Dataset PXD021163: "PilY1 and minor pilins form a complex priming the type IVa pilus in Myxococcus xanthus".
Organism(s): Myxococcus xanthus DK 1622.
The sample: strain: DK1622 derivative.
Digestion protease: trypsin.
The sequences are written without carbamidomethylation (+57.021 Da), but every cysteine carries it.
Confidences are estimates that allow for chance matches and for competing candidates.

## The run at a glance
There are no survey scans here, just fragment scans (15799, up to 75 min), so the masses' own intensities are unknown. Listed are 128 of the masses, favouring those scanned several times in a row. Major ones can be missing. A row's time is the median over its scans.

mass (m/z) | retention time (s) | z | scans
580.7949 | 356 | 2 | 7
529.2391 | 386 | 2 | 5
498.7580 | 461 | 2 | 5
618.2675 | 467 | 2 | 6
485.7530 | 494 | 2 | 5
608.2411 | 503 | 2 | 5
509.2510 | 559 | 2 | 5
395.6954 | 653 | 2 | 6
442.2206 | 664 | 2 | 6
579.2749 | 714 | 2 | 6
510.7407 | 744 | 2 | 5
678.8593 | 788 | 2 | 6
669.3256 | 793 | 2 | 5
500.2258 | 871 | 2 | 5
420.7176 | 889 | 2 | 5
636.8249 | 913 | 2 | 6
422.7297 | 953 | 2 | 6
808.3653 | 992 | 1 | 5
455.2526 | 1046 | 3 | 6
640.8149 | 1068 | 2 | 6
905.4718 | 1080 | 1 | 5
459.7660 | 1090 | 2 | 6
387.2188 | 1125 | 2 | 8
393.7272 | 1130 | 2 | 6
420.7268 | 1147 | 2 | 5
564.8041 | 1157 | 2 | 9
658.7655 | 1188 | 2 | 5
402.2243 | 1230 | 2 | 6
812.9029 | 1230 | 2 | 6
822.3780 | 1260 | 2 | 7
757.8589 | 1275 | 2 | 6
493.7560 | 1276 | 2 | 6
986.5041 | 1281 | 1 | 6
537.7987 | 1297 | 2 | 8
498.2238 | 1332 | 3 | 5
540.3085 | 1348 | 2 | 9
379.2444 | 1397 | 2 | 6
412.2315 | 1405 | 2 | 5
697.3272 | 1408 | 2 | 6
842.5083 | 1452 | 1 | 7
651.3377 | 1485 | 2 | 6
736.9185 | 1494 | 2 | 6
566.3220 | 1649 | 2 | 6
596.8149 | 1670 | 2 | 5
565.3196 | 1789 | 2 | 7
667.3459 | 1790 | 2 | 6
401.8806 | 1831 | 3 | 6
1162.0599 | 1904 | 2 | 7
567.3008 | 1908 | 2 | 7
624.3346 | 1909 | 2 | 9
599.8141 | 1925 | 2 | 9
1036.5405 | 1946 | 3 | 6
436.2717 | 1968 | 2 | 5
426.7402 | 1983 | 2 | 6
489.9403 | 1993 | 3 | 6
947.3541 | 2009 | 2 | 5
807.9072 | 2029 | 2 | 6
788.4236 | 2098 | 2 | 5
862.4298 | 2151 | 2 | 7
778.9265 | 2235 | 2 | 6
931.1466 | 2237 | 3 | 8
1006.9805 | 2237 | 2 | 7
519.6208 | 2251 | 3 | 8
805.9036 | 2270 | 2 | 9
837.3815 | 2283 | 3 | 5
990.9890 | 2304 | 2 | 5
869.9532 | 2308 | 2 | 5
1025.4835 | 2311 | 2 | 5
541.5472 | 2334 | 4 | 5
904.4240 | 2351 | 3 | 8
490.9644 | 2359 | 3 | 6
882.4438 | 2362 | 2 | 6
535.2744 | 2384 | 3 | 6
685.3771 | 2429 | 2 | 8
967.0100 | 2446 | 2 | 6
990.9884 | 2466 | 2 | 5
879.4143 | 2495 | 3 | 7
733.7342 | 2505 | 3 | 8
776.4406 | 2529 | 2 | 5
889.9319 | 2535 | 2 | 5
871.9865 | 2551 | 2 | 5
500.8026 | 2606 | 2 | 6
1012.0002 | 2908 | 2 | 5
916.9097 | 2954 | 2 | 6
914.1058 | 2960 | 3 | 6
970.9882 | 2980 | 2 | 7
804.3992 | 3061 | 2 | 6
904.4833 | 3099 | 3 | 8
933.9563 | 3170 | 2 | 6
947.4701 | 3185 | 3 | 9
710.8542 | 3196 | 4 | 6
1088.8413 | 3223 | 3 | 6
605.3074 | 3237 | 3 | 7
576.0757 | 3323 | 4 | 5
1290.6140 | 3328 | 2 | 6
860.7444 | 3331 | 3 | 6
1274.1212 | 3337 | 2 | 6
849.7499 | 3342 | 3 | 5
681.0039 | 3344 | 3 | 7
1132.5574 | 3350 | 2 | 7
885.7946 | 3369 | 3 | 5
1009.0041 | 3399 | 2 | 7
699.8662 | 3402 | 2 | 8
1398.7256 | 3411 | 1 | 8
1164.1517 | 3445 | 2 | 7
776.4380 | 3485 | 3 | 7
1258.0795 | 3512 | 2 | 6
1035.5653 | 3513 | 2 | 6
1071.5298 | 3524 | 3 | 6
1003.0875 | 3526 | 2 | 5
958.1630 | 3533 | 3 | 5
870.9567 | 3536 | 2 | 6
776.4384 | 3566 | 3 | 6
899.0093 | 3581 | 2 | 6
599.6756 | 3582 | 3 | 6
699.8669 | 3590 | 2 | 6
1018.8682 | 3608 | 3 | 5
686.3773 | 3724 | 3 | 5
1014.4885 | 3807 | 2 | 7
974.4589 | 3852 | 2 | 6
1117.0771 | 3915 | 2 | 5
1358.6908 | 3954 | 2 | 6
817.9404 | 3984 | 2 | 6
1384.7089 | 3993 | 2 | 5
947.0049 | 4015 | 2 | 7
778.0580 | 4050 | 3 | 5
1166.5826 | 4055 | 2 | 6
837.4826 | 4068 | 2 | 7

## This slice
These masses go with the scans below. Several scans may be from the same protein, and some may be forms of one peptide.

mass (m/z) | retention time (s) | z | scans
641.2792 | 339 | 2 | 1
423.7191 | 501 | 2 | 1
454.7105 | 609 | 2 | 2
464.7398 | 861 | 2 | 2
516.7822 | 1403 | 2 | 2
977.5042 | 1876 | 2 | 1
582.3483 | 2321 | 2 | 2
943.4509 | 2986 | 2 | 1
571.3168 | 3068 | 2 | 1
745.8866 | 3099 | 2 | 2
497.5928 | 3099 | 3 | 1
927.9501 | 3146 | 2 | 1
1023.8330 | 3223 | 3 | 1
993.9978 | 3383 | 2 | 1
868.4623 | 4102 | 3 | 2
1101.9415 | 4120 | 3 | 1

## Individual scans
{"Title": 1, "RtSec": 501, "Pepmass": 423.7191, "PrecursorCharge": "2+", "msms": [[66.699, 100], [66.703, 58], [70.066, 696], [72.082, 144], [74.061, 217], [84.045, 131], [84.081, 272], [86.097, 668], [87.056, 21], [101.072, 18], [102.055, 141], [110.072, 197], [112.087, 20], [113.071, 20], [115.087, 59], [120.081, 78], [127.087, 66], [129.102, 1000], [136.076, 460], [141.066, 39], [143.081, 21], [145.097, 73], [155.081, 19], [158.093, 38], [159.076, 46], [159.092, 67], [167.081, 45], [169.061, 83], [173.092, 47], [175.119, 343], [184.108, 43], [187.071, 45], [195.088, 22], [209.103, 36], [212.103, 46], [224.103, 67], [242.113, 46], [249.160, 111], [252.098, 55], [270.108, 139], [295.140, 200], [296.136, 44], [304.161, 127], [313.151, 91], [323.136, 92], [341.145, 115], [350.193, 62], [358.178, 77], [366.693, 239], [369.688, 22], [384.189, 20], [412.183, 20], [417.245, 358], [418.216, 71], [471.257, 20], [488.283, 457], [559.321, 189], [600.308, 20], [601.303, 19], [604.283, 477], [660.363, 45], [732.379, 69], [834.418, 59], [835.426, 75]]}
Best match: EGTAALER
How sure: high
Protein: Methyl-accepting chemotaxis protein (MCP) signaling domain (MXAN_3453, Q1D6S3)
Assigned peaks:
m/z 86.097: imm L/I
m/z 488.283: y4
m/z 417.245: y3
m/z 175.119: y1
m/z 74.061: imm T
m/z 559.321: y5
m/z 102.055: a1
m/z 270.108: b3-H2O
m/z 84.045: imm E-H2O
m/z 304.161: y2
m/z 341.145: b4-H2O
m/z 169.061: b2-H2O
m/z 350.193: y7-H2O++
m/z 159.076: a2
m/z 187.071: b2
m/z 660.363: y6
m/z 158.093: y1-NH3
m/z 112.087: imm R-NH3
m/z 471.257: y4-NH3
m/z 412.183: b5-H2O

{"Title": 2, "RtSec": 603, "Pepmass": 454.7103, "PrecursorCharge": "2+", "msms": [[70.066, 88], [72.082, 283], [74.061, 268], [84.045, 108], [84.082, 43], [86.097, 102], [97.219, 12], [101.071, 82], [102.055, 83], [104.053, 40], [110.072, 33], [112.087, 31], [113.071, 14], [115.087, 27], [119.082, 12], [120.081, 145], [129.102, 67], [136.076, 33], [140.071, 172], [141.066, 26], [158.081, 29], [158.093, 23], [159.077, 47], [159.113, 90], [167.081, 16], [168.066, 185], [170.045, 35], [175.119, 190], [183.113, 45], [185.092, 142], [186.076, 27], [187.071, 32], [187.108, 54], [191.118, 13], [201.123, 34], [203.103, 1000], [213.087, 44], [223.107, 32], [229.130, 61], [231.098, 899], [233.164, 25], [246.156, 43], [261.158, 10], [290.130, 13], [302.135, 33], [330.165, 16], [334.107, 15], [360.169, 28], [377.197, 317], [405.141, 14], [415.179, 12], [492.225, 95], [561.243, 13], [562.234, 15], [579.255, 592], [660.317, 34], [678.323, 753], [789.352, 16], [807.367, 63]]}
Best match: TEVSDMAR
How sure: high
Protein: Methyl-accepting chemotaxis protein (MCP) signaling domain (MXAN_3453, Q1D6S3)
Assigned peaks:
m/z 203.103: a2
m/z 231.098: b2
m/z 678.323: y6
m/z 579.255: y5
m/z 377.197: y3
m/z 72.082: imm V
m/z 74.061: a1
m/z 175.119: y1
m/z 84.045: imm E-H2O
m/z 492.225: y4
m/z 159.113: internal VS-CO
m/z 102.055: imm E
m/z 807.367: y7
m/z 229.130: y2-NH3
m/z 187.108: internal VS
m/z 213.087: b2-H2O
m/z 246.156: y2
m/z 104.053: imm M
m/z 660.317: y6-H2O
m/z 302.135: internal VSD
m/z 112.087: imm R-NH3
m/z 360.169: y3-NH3
m/z 158.093: y1-NH3
m/z 330.165: b3
m/z 789.352: y7-H2O
m/z 334.107: internal SDM
m/z 562.234: y5-NH3
m/z 405.141: internal SDMA
m/z 290.130: y5++
m/z 561.243: y5-H2O

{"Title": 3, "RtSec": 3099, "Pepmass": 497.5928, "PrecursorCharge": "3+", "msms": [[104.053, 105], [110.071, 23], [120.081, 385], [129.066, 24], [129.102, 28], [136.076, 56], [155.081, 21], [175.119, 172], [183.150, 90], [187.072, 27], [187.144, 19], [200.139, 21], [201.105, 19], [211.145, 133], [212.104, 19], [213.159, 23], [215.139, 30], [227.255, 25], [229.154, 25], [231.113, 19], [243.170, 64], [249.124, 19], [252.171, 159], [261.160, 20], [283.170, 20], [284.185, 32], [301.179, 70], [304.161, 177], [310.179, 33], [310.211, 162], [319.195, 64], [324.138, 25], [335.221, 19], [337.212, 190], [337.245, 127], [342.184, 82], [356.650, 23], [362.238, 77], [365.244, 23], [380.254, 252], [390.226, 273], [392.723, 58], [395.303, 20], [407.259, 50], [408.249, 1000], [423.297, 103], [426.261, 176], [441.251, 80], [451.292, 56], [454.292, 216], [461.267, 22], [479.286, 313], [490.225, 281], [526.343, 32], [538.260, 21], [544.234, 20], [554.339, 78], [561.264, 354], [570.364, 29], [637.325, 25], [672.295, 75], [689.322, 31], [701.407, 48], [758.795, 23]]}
Best match: MPLVLFTQAGEER
How sure: high
Protein: Lipoprotein (MXAN_0822, Q1DE38)
Assigned peaks:
m/z 120.081: imm F
m/z 561.264: y5
m/z 490.225: y4
m/z 304.161: y2
m/z 175.119: y1
m/z 310.211: internal PLV
m/z 104.053: imm M
m/z 423.297: internal PLVL
m/z 342.184: b3
m/z 441.251: b4
m/z 554.339: b5
m/z 672.295: y6-NH3
m/z 701.407: b6
m/z 526.343: a5
m/z 689.322: y6
m/z 570.364: internal PLVLF
m/z 544.234: y5-NH3
m/z 201.105: a2

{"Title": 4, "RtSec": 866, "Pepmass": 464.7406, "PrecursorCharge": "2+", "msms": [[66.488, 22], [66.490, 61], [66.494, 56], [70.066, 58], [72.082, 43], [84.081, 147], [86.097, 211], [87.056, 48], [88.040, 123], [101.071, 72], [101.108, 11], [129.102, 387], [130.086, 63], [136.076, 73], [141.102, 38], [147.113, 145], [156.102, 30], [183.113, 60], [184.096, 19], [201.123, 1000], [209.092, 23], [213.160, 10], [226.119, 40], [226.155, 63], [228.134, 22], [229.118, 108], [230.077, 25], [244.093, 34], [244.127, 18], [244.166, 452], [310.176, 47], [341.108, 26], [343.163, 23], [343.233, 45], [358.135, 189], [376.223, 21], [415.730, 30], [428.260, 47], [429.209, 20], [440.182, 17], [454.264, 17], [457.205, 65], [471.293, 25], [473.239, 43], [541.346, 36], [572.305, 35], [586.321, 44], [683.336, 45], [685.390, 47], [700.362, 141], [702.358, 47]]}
Best match: DLNDQVPK
How sure: high
Protein: PspA/IM30 family protein (MXAN_5703, Q1D0I2)
Assigned peaks:
m/z 201.123: a2
m/z 244.166: y2
m/z 129.102: y1-H2O
m/z 86.097: imm L/I
m/z 358.135: internal NDQ
m/z 84.081: imm K-NH3
m/z 147.113: y1
m/z 700.362: y6
m/z 88.040: a1
m/z 229.118: b2
m/z 101.071: imm Q
m/z 457.205: internal NDQV
m/z 130.086: y1-NH3
m/z 226.155: y2-H2O
m/z 70.066: imm P
m/z 87.056: imm N
m/z 343.233: y3
m/z 683.336: y6-NH3
m/z 586.321: y5
m/z 72.082: imm V
m/z 244.093: internal DQ
m/z 471.293: y4
m/z 230.077: internal ND
m/z 343.163: b3
m/z 228.134: internal LN
m/z 440.182: b4-H2O
m/z 454.264: y4-NH3
m/z 101.108: imm K

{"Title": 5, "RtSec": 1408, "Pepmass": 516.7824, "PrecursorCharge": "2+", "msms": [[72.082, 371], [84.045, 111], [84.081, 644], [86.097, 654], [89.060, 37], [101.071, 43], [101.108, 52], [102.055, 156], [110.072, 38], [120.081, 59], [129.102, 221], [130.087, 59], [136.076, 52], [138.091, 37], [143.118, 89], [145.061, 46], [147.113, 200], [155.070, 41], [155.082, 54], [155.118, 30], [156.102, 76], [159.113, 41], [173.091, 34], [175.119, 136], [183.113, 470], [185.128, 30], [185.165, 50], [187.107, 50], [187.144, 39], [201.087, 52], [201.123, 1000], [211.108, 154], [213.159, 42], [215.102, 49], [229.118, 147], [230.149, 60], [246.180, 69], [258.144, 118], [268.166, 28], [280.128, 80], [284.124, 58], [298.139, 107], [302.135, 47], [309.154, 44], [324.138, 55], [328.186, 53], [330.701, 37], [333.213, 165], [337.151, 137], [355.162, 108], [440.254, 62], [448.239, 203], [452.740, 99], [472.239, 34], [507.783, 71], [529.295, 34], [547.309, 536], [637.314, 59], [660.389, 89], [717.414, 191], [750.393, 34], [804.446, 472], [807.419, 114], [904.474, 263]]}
Best match: EVSGIVDSVK
How sure: high
Protein: Methyl-accepting chemotaxis protein (MCP) signaling domain (MXAN_3453, Q1D6S3)
Assigned peaks:
m/z 201.123: a2
m/z 86.097: imm L/I
m/z 84.081: imm K-NH3
m/z 547.309: y5
m/z 804.446: y8
m/z 72.082: imm V
m/z 129.102: y1-H2O
m/z 448.239: y4
m/z 147.113: y1
m/z 717.414: y7
m/z 333.213: y3
m/z 102.055: a1
m/z 211.108: b2-H2O
m/z 229.118: b2
m/z 258.144: internal SGI
m/z 84.045: imm E-H2O
m/z 355.162: b4-H2O
m/z 298.139: b3-H2O
m/z 660.389: y6
m/z 246.180: y2
m/z 130.087: y1-NH3
m/z 284.124: internal VDS-H2O
m/z 328.186: internal IVD
m/z 101.108: imm K
m/z 187.107: internal VS
m/z 185.165: internal IV-CO
m/z 215.102: internal VD
m/z 302.135: internal VDS
m/z 145.061: internal SG
m/z 213.159: internal IV
m/z 159.113: internal VS-CO
m/z 330.701: y6++
m/z 529.295: y5-H2O

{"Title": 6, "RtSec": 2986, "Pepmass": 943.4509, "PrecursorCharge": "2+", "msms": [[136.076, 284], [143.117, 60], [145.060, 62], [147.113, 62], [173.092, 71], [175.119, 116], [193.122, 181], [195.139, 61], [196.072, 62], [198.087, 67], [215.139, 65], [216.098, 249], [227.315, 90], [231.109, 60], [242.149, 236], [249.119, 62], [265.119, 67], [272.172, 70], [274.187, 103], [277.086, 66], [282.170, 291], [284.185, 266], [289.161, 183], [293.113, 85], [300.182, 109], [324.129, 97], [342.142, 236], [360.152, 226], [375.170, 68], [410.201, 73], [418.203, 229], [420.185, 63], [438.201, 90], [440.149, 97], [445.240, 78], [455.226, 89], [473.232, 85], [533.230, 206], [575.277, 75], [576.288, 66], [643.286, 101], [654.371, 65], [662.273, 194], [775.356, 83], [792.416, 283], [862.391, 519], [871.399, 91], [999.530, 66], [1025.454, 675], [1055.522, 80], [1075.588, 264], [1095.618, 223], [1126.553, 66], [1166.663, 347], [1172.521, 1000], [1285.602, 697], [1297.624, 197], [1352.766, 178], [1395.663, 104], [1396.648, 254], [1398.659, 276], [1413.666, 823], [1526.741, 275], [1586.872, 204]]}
Best match: GSSQIQLFYSLEDENR
How sure: high
Protein: MaoC domain protein (MXAN_4672, Q1D3D5)
Assigned peaks:
m/z 1172.521: y9
m/z 1413.666: y11
m/z 1285.602: y10
m/z 1025.454: y8
m/z 862.391: y7
m/z 136.076: imm Y
m/z 1526.741: y12
m/z 1396.648: y11-NH3
m/z 216.098: internal SQ
m/z 242.149: internal QI
m/z 342.142: b4-H2O
m/z 418.203: y3
m/z 360.152: b4
m/z 533.230: y4
m/z 662.273: y5
m/z 289.161: y2
m/z 175.119: y1
m/z 1395.663: y11-H2O
m/z 455.226: b5-H2O
m/z 473.232: b5
m/z 775.356: y6
m/z 445.240: a5
m/z 198.087: internal SQ-H2O
m/z 145.060: b2
Apparently also in the isolation window: TAMALTGNAALLDSSYMR, 2+, precursor 943.46. Ions: b2 173.092, b4 375.170, y5 643.286, y7 871.399, y9 1055.522, y10 1126.553, y12 1297.624, y13 1398.659

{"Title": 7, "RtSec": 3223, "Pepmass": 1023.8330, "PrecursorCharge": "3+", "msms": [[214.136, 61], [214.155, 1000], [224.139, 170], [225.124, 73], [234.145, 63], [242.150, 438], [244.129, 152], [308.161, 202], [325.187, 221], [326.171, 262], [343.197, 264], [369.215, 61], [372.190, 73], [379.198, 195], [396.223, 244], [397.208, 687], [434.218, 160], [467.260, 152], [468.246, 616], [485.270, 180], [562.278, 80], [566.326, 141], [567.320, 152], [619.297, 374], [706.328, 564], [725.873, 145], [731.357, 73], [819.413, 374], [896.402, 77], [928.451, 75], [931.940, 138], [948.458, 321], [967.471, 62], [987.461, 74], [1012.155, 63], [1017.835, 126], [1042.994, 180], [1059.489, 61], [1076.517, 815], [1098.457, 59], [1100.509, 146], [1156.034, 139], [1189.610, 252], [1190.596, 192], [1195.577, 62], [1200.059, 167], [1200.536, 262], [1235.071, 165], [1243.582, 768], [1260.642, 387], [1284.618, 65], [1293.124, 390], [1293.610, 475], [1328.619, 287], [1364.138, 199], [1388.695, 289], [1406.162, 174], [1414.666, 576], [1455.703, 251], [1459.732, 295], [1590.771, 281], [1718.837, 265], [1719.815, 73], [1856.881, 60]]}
Best match: QITAAVSAQDAGTHQMAQAIQELSGQMQR
How sure: high
Protein: Methyl-accepting chemotaxis protein (MCP) signaling domain (MXAN_3453, Q1D6S3)
Assigned peaks:
m/z 214.155: a2
m/z 1076.517: y9
m/z 1243.582: y23++
m/z 397.208: b4-NH3
m/z 468.246: b5-NH3
m/z 1414.666: y27++
m/z 706.328: y6
m/z 242.150: b2
m/z 1293.124: y24++
m/z 1260.642: y11
m/z 819.413: y7
m/z 619.297: y5
m/z 948.458: y8
m/z 1459.732: y13
m/z 1388.695: y12
m/z 1328.619: y25++
m/z 1590.771: y14
m/z 1718.837: y15
m/z 343.197: b3
m/z 326.171: b3-NH3
m/z 1189.610: y10
m/z 396.223: b4-H2O
m/z 325.187: b3-H2O
m/z 1364.138: y26++
m/z 485.270: b5
m/z 1042.994: y19++
m/z 1406.162: y27-NH3++
m/z 224.139: b2-H2O
m/z 1200.059: y22++
m/z 1235.071: y23-NH3++
m/z 434.218: y3
m/z 467.260: b5-H2O
m/z 244.129: internal TAA
m/z 567.320: b6-NH3
m/z 1100.509: y20++
m/z 566.326: b6-H2O
m/z 1156.034: y21-NH3++
m/z 931.940: b19-H2O++
m/z 1017.835: precursor-H2O+++
m/z 562.278: y4
m/z 928.451: y16++
m/z 225.124: b2-NH3
m/z 731.357: b15-H2O++
m/z 1284.618: y24-NH3++
m/z 967.471: b10-H2O
m/z 1059.489: y9-NH3

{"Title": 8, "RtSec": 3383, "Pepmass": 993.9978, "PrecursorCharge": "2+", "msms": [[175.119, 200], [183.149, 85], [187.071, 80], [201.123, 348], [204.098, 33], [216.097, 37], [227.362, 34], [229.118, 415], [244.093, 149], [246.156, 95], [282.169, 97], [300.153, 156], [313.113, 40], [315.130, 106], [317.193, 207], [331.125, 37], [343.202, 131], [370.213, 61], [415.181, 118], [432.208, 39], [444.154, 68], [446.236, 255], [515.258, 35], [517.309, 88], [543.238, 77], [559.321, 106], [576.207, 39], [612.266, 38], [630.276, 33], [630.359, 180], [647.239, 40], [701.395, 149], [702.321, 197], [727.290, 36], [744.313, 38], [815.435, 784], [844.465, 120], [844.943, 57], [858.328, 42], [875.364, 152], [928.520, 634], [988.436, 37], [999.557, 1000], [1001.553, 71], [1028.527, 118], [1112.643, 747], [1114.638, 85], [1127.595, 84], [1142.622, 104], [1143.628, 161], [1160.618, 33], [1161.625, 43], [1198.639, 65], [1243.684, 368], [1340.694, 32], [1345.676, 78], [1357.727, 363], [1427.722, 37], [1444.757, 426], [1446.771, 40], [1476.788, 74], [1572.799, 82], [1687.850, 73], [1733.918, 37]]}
Best match: DLADQSNMLAINAAIEAAR
How sure: high
Protein: Methyl-accepting chemotaxis protein (MCP) signaling domain (MXAN_3453, Q1D6S3)
Assigned peaks:
m/z 999.557: y10
m/z 815.435: y8
m/z 1112.643: y11
m/z 928.520: y9
m/z 1444.757: y14
m/z 229.118: b2
m/z 1243.684: y12
m/z 1357.727: y13
m/z 201.123: a2
m/z 446.236: y4
m/z 317.193: y3
m/z 175.119: y1
m/z 630.359: y6
m/z 300.153: b3
m/z 875.364: b8
m/z 244.093: internal DQ
m/z 701.395: y7
m/z 415.181: b4
m/z 559.321: y5
m/z 315.130: internal ADQ
m/z 246.156: y2
m/z 187.071: internal AD
m/z 543.238: b5
m/z 1687.850: y16
m/z 858.328: b8-NH3
m/z 313.113: internal DQS-H2O
m/z 612.266: b6-H2O
m/z 744.313: b7
m/z 216.097: internal QS
m/z 988.436: b9
m/z 1427.722: y14-NH3
m/z 331.125: internal DQS
m/z 727.290: b7-NH3
m/z 630.276: b6
m/z 1340.694: y13-NH3
Apparently also in the isolation window: WTQVSGPNATISGADQAVAVVNLPDLDDK, 3+, precursor 994.50. Ions: b4 515.258, y9 1028.527, y10 1127.595, y11 1198.639

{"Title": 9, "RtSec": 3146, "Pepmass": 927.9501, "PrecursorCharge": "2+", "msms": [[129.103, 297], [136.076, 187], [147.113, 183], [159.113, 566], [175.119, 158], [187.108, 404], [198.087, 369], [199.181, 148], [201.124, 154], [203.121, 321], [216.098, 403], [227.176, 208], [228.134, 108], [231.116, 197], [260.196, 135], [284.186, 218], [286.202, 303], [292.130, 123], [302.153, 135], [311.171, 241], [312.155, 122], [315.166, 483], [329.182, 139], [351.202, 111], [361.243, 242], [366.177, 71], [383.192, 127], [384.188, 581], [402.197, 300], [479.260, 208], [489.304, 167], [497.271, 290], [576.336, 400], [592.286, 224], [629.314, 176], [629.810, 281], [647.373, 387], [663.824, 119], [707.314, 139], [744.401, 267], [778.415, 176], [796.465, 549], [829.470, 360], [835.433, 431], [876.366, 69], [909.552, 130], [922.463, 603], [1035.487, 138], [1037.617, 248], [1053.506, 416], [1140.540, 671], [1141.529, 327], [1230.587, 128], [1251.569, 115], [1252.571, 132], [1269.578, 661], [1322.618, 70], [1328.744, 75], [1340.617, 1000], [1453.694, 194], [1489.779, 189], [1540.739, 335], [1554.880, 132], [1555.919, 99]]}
Best match: SVQSLAESMSGMASQTLK
How sure: high
Protein: Methyl-accepting chemotaxis protein (MCP) signaling domain (MXAN_3453, Q1D6S3)
Assigned peaks:
m/z 1340.617: y13
m/z 1140.540: y11
m/z 1269.578: y12
m/z 922.463: y9
m/z 384.188: b4-H2O
m/z 159.113: a2
m/z 315.166: b3
m/z 835.433: y8
m/z 1053.506: y10
m/z 187.108: b2
m/z 216.098: internal QS
m/z 576.336: y5
m/z 647.373: y6
m/z 198.087: internal QS-H2O
m/z 1540.739: y15
m/z 402.197: b4
m/z 129.103: y1-H2O
m/z 497.271: b5-H2O
m/z 361.243: y3
m/z 311.171: internal QSL-H2O
m/z 1453.694: y14
m/z 147.113: y1
m/z 778.415: y7
m/z 489.304: y4
m/z 201.124: internal SL
m/z 329.182: internal QSL
m/z 1035.487: y10-H2O
m/z 260.196: y2
m/z 1252.571: y12-NH3
m/z 1251.569: y12-H2O
m/z 228.134: internal VQ
m/z 1322.618: y13-H2O

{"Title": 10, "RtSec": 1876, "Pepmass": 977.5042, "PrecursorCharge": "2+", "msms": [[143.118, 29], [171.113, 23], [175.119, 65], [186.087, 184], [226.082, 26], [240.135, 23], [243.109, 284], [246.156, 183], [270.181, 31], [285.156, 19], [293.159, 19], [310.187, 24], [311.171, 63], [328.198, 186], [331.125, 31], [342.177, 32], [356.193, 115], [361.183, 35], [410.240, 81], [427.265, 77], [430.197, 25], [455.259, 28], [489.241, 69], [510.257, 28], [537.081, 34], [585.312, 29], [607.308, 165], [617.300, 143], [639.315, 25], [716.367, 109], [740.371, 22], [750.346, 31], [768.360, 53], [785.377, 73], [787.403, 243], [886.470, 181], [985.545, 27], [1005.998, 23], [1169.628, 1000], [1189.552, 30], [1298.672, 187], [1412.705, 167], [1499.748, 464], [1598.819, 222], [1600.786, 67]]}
Best match: GQGIVSNEPSVVAVQQDAR
How sure: high
Protein: Cell shape-determining protein MreB (mreB, A0A7Y4M679)
Assigned peaks:
m/z 1169.628: y11
m/z 1499.748: y14
m/z 243.109: b3
m/z 787.403: y7
m/z 1598.819: y15
m/z 1298.672: y12
m/z 328.198: a4
m/z 186.087: b2
m/z 246.156: y2
m/z 886.470: y8
m/z 1412.705: y13
m/z 617.300: y5
m/z 356.193: b4
m/z 716.367: y6
m/z 427.265: a5
m/z 785.377: b8
m/z 489.241: y4
m/z 175.119: y1
m/z 768.360: b8-NH3
m/z 361.183: y3
m/z 270.181: internal GIV
m/z 331.125: internal SNE
m/z 585.312: y11++
m/z 143.118: internal GI-CO
m/z 455.259: b5
m/z 985.545: y9
m/z 226.082: b3-NH3
m/z 639.315: b7-NH3
m/z 171.113: internal GI

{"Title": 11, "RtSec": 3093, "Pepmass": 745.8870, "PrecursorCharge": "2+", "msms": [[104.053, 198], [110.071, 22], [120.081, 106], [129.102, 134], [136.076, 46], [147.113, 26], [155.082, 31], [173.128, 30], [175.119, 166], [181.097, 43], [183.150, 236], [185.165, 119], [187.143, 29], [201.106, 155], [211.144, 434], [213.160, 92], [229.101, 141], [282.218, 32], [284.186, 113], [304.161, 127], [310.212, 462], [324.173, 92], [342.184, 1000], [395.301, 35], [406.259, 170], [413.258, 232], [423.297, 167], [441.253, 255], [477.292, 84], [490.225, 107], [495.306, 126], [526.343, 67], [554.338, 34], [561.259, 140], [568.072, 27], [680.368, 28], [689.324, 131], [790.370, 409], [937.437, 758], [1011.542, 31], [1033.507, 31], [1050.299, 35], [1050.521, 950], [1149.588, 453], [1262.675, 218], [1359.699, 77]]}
Same neutral mass as scan 3, at another charge and at about the same time. Shared peaks include that scan's b3, b4, b5, y1, y2, y4, y5 and y6.
Best match: MPLVLFTQAGEER
How sure: high
Protein: Lipoprotein (MXAN_0822, Q1DE38)
Assigned peaks:
m/z 342.184: b3
m/z 1050.521: y9
m/z 937.437: y8
m/z 310.212: internal PLV
m/z 1149.588: y10
m/z 211.144: internal PL
m/z 790.370: y7
m/z 441.253: b4
m/z 183.150: internal PL-CO
m/z 413.258: a4
m/z 1262.675: y11
m/z 104.053: imm M
m/z 423.297: internal PLVL
m/z 175.119: y1
m/z 201.106: a2
m/z 229.101: b2
m/z 561.259: y5
m/z 689.324: y6
m/z 304.161: y2
m/z 185.165: internal LV-CO
m/z 490.225: y4
m/z 120.081: imm F
m/z 213.160: internal LV
m/z 324.173: b3-H2O
m/z 526.343: a5
m/z 554.338: b5
m/z 680.368: y12++

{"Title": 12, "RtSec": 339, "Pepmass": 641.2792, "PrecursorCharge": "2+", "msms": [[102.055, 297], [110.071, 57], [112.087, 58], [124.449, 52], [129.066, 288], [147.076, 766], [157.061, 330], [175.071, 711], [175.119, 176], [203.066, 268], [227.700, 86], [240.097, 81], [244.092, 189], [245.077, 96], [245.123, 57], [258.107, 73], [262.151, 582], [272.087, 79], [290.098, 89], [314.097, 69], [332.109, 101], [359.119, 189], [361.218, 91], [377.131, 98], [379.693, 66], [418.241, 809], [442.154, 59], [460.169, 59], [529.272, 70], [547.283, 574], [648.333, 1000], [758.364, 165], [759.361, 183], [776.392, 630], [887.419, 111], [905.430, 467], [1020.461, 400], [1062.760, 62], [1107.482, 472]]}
Best match: SSSDEQTEGVSR
How sure: high
Protein: Methyl-accepting chemotaxis protein (MCP) signaling domain (MXAN_3453, Q1D6S3)
Assigned peaks:
m/z 648.333: y6
m/z 418.241: y4
m/z 147.076: a2
m/z 175.071: b2
m/z 776.392: y7
m/z 262.151: y2
m/z 547.283: y5
m/z 1107.482: y10
m/z 905.430: y8
m/z 1020.461: y9
m/z 157.061: b2-H2O
m/z 102.055: imm E
m/z 203.066: internal SD
m/z 244.092: b3-H2O
m/z 359.119: b4-H2O
m/z 759.361: y7-NH3
m/z 175.119: y1
m/z 887.419: y8-H2O
m/z 332.109: internal SDE
m/z 377.131: b4
m/z 245.077: internal DE
m/z 361.218: y3
m/z 290.098: internal SSD
m/z 240.097: internal EQ-H2O
m/z 272.087: internal SSD-H2O
m/z 258.107: internal EQ
m/z 529.272: y5-H2O
m/z 314.097: internal SDE-H2O
m/z 379.693: y7-H2O++
m/z 460.169: internal SDEQ
m/z 112.087: imm R-NH3
m/z 245.123: y2-NH3

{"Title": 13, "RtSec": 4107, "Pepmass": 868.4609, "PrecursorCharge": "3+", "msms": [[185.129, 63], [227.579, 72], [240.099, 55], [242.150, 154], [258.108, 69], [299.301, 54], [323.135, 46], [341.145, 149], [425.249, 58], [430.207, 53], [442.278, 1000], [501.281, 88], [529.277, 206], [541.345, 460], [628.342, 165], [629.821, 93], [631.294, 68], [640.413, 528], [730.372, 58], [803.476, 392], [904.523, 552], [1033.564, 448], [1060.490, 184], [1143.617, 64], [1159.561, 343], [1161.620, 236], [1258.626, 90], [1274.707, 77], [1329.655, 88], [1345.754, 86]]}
Best match: GAGPFVVTSEDVVALQETYVVPGLR
How sure: high
Protein: Lipoprotein (MXAN_0822, Q1DE38)
Assigned peaks:
m/z 442.278: y4
m/z 904.523: y8
m/z 640.413: y6
m/z 541.345: y5
m/z 1033.564: y9
m/z 803.476: y7
m/z 1159.561: b12
m/z 1161.620: y10
m/z 529.277: b6
m/z 1060.490: b11
m/z 628.342: b7
m/z 242.150: internal LQ
m/z 1258.626: b13
m/z 1329.655: b14
m/z 501.281: a6
m/z 1345.754: y12
m/z 1274.707: y11
m/z 258.108: internal QE
m/z 1143.617: y10-H2O
m/z 185.129: internal AL
m/z 425.249: y4-NH3
m/z 240.099: internal QE-H2O
m/z 430.207: b5

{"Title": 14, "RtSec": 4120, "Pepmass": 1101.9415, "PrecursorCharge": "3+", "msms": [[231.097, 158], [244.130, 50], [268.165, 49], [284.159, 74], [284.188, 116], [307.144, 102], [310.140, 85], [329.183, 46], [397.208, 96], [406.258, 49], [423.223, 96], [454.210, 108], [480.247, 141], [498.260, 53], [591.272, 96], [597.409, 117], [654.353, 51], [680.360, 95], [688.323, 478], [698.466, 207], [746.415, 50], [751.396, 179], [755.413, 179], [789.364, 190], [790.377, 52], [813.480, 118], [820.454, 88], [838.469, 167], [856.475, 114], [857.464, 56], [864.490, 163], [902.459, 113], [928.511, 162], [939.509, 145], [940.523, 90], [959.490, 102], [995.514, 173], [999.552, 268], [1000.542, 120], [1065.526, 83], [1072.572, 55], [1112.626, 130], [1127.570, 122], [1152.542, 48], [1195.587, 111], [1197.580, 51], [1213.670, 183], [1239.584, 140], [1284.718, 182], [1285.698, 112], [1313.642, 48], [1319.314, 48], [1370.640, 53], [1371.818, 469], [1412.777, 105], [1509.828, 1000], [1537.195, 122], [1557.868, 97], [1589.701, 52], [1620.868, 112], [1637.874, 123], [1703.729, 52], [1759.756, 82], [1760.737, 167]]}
Best match: VLLAEGTTAPGELTLSIQPGAATLADDTPLLVR
How sure: fairly high
Protein: Lipoprotein (MXAN_0822, Q1DE38)
Assigned peaks:
m/z 1509.828: y15
m/z 999.552: y9
m/z 698.466: y6
m/z 1213.670: y11
m/z 1284.718: y12
m/z 755.413: y15++
m/z 838.469: b9-H2O
m/z 928.511: y8
m/z 1112.626: y10
m/z 1637.874: y16
m/z 813.480: y7
m/z 597.409: y5
m/z 856.475: b9
m/z 1620.868: y16-NH3
m/z 1412.777: y14
m/z 397.208: internal PGEL
m/z 498.260: internal PGELT
m/z 244.130: internal AAT
m/z 746.415: y15-H2O++
m/z 329.183: internal SIQ

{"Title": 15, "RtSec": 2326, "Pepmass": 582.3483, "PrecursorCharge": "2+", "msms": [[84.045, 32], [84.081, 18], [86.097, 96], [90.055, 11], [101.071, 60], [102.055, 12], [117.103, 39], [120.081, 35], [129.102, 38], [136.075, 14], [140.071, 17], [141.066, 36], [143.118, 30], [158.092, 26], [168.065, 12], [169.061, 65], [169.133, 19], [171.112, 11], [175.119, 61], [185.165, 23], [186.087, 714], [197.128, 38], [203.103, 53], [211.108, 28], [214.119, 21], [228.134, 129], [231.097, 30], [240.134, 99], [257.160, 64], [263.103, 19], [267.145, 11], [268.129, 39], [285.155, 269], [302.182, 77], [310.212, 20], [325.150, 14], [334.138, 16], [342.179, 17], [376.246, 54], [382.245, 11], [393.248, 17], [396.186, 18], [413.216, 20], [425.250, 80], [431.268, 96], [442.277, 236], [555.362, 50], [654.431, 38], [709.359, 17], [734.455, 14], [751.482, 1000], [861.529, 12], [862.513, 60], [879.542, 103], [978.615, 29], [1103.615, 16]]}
Best match: ANVQPVIPGLR
How sure: high
Protein: Lipoprotein (MXAN_0822, Q1DE38)
Assigned peaks:
m/z 751.482: y7
m/z 186.087: b2
m/z 285.155: b3
m/z 442.277: y4
m/z 228.134: internal VQ
m/z 879.542: y8
m/z 86.097: imm L/I
m/z 425.250: y4-NH3
m/z 169.061: b2-NH3
m/z 257.160: a3
m/z 175.119: y1
m/z 862.513: y8-NH3
m/z 101.071: imm Q
m/z 376.246: y7++
m/z 555.362: y5
m/z 268.129: b3-NH3
m/z 197.128: internal PV
m/z 654.431: y6
m/z 84.045: imm Q-NH3
m/z 143.118: internal GL-CO
m/z 978.615: y9
m/z 158.092: a2
m/z 214.119: internal NV
m/z 413.216: b4
m/z 310.212: internal PVI
m/z 169.133: internal PV-CO
m/z 396.186: b4-NH3
m/z 342.179: internal NVQ
m/z 734.455: y7-NH3
m/z 171.112: internal GL
m/z 267.145: b3-H2O

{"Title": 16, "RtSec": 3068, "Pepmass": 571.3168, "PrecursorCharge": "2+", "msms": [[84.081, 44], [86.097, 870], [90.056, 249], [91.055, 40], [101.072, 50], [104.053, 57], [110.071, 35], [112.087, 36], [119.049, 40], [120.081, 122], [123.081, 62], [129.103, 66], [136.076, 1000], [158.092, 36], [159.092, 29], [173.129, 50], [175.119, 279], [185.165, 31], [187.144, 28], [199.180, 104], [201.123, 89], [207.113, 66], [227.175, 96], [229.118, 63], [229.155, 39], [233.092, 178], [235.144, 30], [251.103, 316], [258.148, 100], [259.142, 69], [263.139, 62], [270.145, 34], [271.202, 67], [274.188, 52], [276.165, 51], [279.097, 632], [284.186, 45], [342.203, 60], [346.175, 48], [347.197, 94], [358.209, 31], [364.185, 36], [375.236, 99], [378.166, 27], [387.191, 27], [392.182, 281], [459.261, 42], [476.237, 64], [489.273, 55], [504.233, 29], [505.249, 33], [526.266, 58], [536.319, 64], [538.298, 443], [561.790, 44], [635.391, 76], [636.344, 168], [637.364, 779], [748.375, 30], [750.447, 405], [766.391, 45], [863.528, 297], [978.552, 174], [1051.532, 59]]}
Best match: YDLLVYVTR
How sure: high
Protein: Methyl-accepting chemotaxis protein (MCP) signaling domain (MXAN_3453, Q1D6S3)
Assigned peaks:
m/z 136.076: imm Y
m/z 86.097: imm L/I
m/z 637.364: y5
m/z 279.097: b2
m/z 538.298: y4
m/z 750.447: y6
m/z 251.103: a2
m/z 863.528: y7
m/z 392.182: b3
m/z 175.119: y1
m/z 978.552: y8
m/z 199.180: internal LL-CO
m/z 375.236: y3
m/z 227.175: internal LL
m/z 201.123: internal VT
m/z 259.142: y2-NH3
m/z 229.118: internal DL
m/z 263.139: internal VY
m/z 342.203: internal DLL
m/z 276.165: y2
m/z 173.129: internal VT-CO
m/z 112.087: imm R-NH3
m/z 364.185: a3
m/z 158.092: y1-NH3
m/z 358.209: y3-NH3
m/z 235.144: internal VY-CO

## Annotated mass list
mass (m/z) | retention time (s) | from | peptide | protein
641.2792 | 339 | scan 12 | SSSDEQTEGVSR | Methyl-accepting chemotaxis protein (MCP) signaling domain (Q1D6S3)
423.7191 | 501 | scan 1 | EGTAALER | Methyl-accepting chemotaxis protein (MCP) signaling domain (Q1D6S3)
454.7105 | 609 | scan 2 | TEVSDMAR | Methyl-accepting chemotaxis protein (MCP) signaling domain (Q1D6S3)
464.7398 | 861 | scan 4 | DLNDQVPK | PspA/IM30 family protein (Q1D0I2)
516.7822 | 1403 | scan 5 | EVSGIVDSVK | Methyl-accepting chemotaxis protein (MCP) signaling domain (Q1D6S3)
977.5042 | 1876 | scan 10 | GQGIVSNEPSVVAVQQDAR | mreB
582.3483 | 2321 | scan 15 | ANVQPVIPGLR | Lipoprotein (Q1DE38)
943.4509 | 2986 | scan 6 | GSSQIQLFYSLEDENR | MaoC domain protein (Q1D3D5)
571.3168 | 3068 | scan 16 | YDLLVYVTR | Methyl-accepting chemotaxis protein (MCP) signaling domain (Q1D6S3)
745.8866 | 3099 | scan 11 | MPLVLFTQAGEER | Lipoprotein (Q1DE38)
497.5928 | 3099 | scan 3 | MPLVLFTQAGEER | Lipoprotein (Q1DE38)
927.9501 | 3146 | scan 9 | SVQSLAESMSGMASQTLK | Methyl-accepting chemotaxis protein (MCP) signaling domain (Q1D6S3)
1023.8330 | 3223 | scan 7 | QITAAVSAQDAGTHQMAQAIQELSGQMQR | Methyl-accepting chemotaxis protein (MCP) signaling domain (Q1D6S3)
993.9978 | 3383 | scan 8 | DLADQSNMLAINAAIEAAR | Methyl-accepting chemotaxis protein (MCP) signaling domain (Q1D6S3)
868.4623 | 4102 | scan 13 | GAGPFVVTSEDVVALQETYVVPGLR | Lipoprotein (Q1DE38)
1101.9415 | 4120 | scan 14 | VLLAEGTTAPGELTLSIQPGAATLADDTPLLVR | Lipoprotein (Q1DE38)

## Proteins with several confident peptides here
- Scans 1, 2, 5, 7, 8, 9, 12 and 16: 8 peptides of Methyl-accepting chemotaxis protein (MCP) signaling domain (MXAN_3453, Q1D6S3). These scans cover residues 208-216, 464-475, 517-524, 534-541, 552-580, 664-692 and 706-723 of its 737 residues.
- Scans 3, 11, 13, 14 and 15: 4 peptides of Lipoprotein (MXAN_0822, Q1DE38). These scans cover residues 101-133, 148-160, 179-189 and 205-229 of its 306 residues.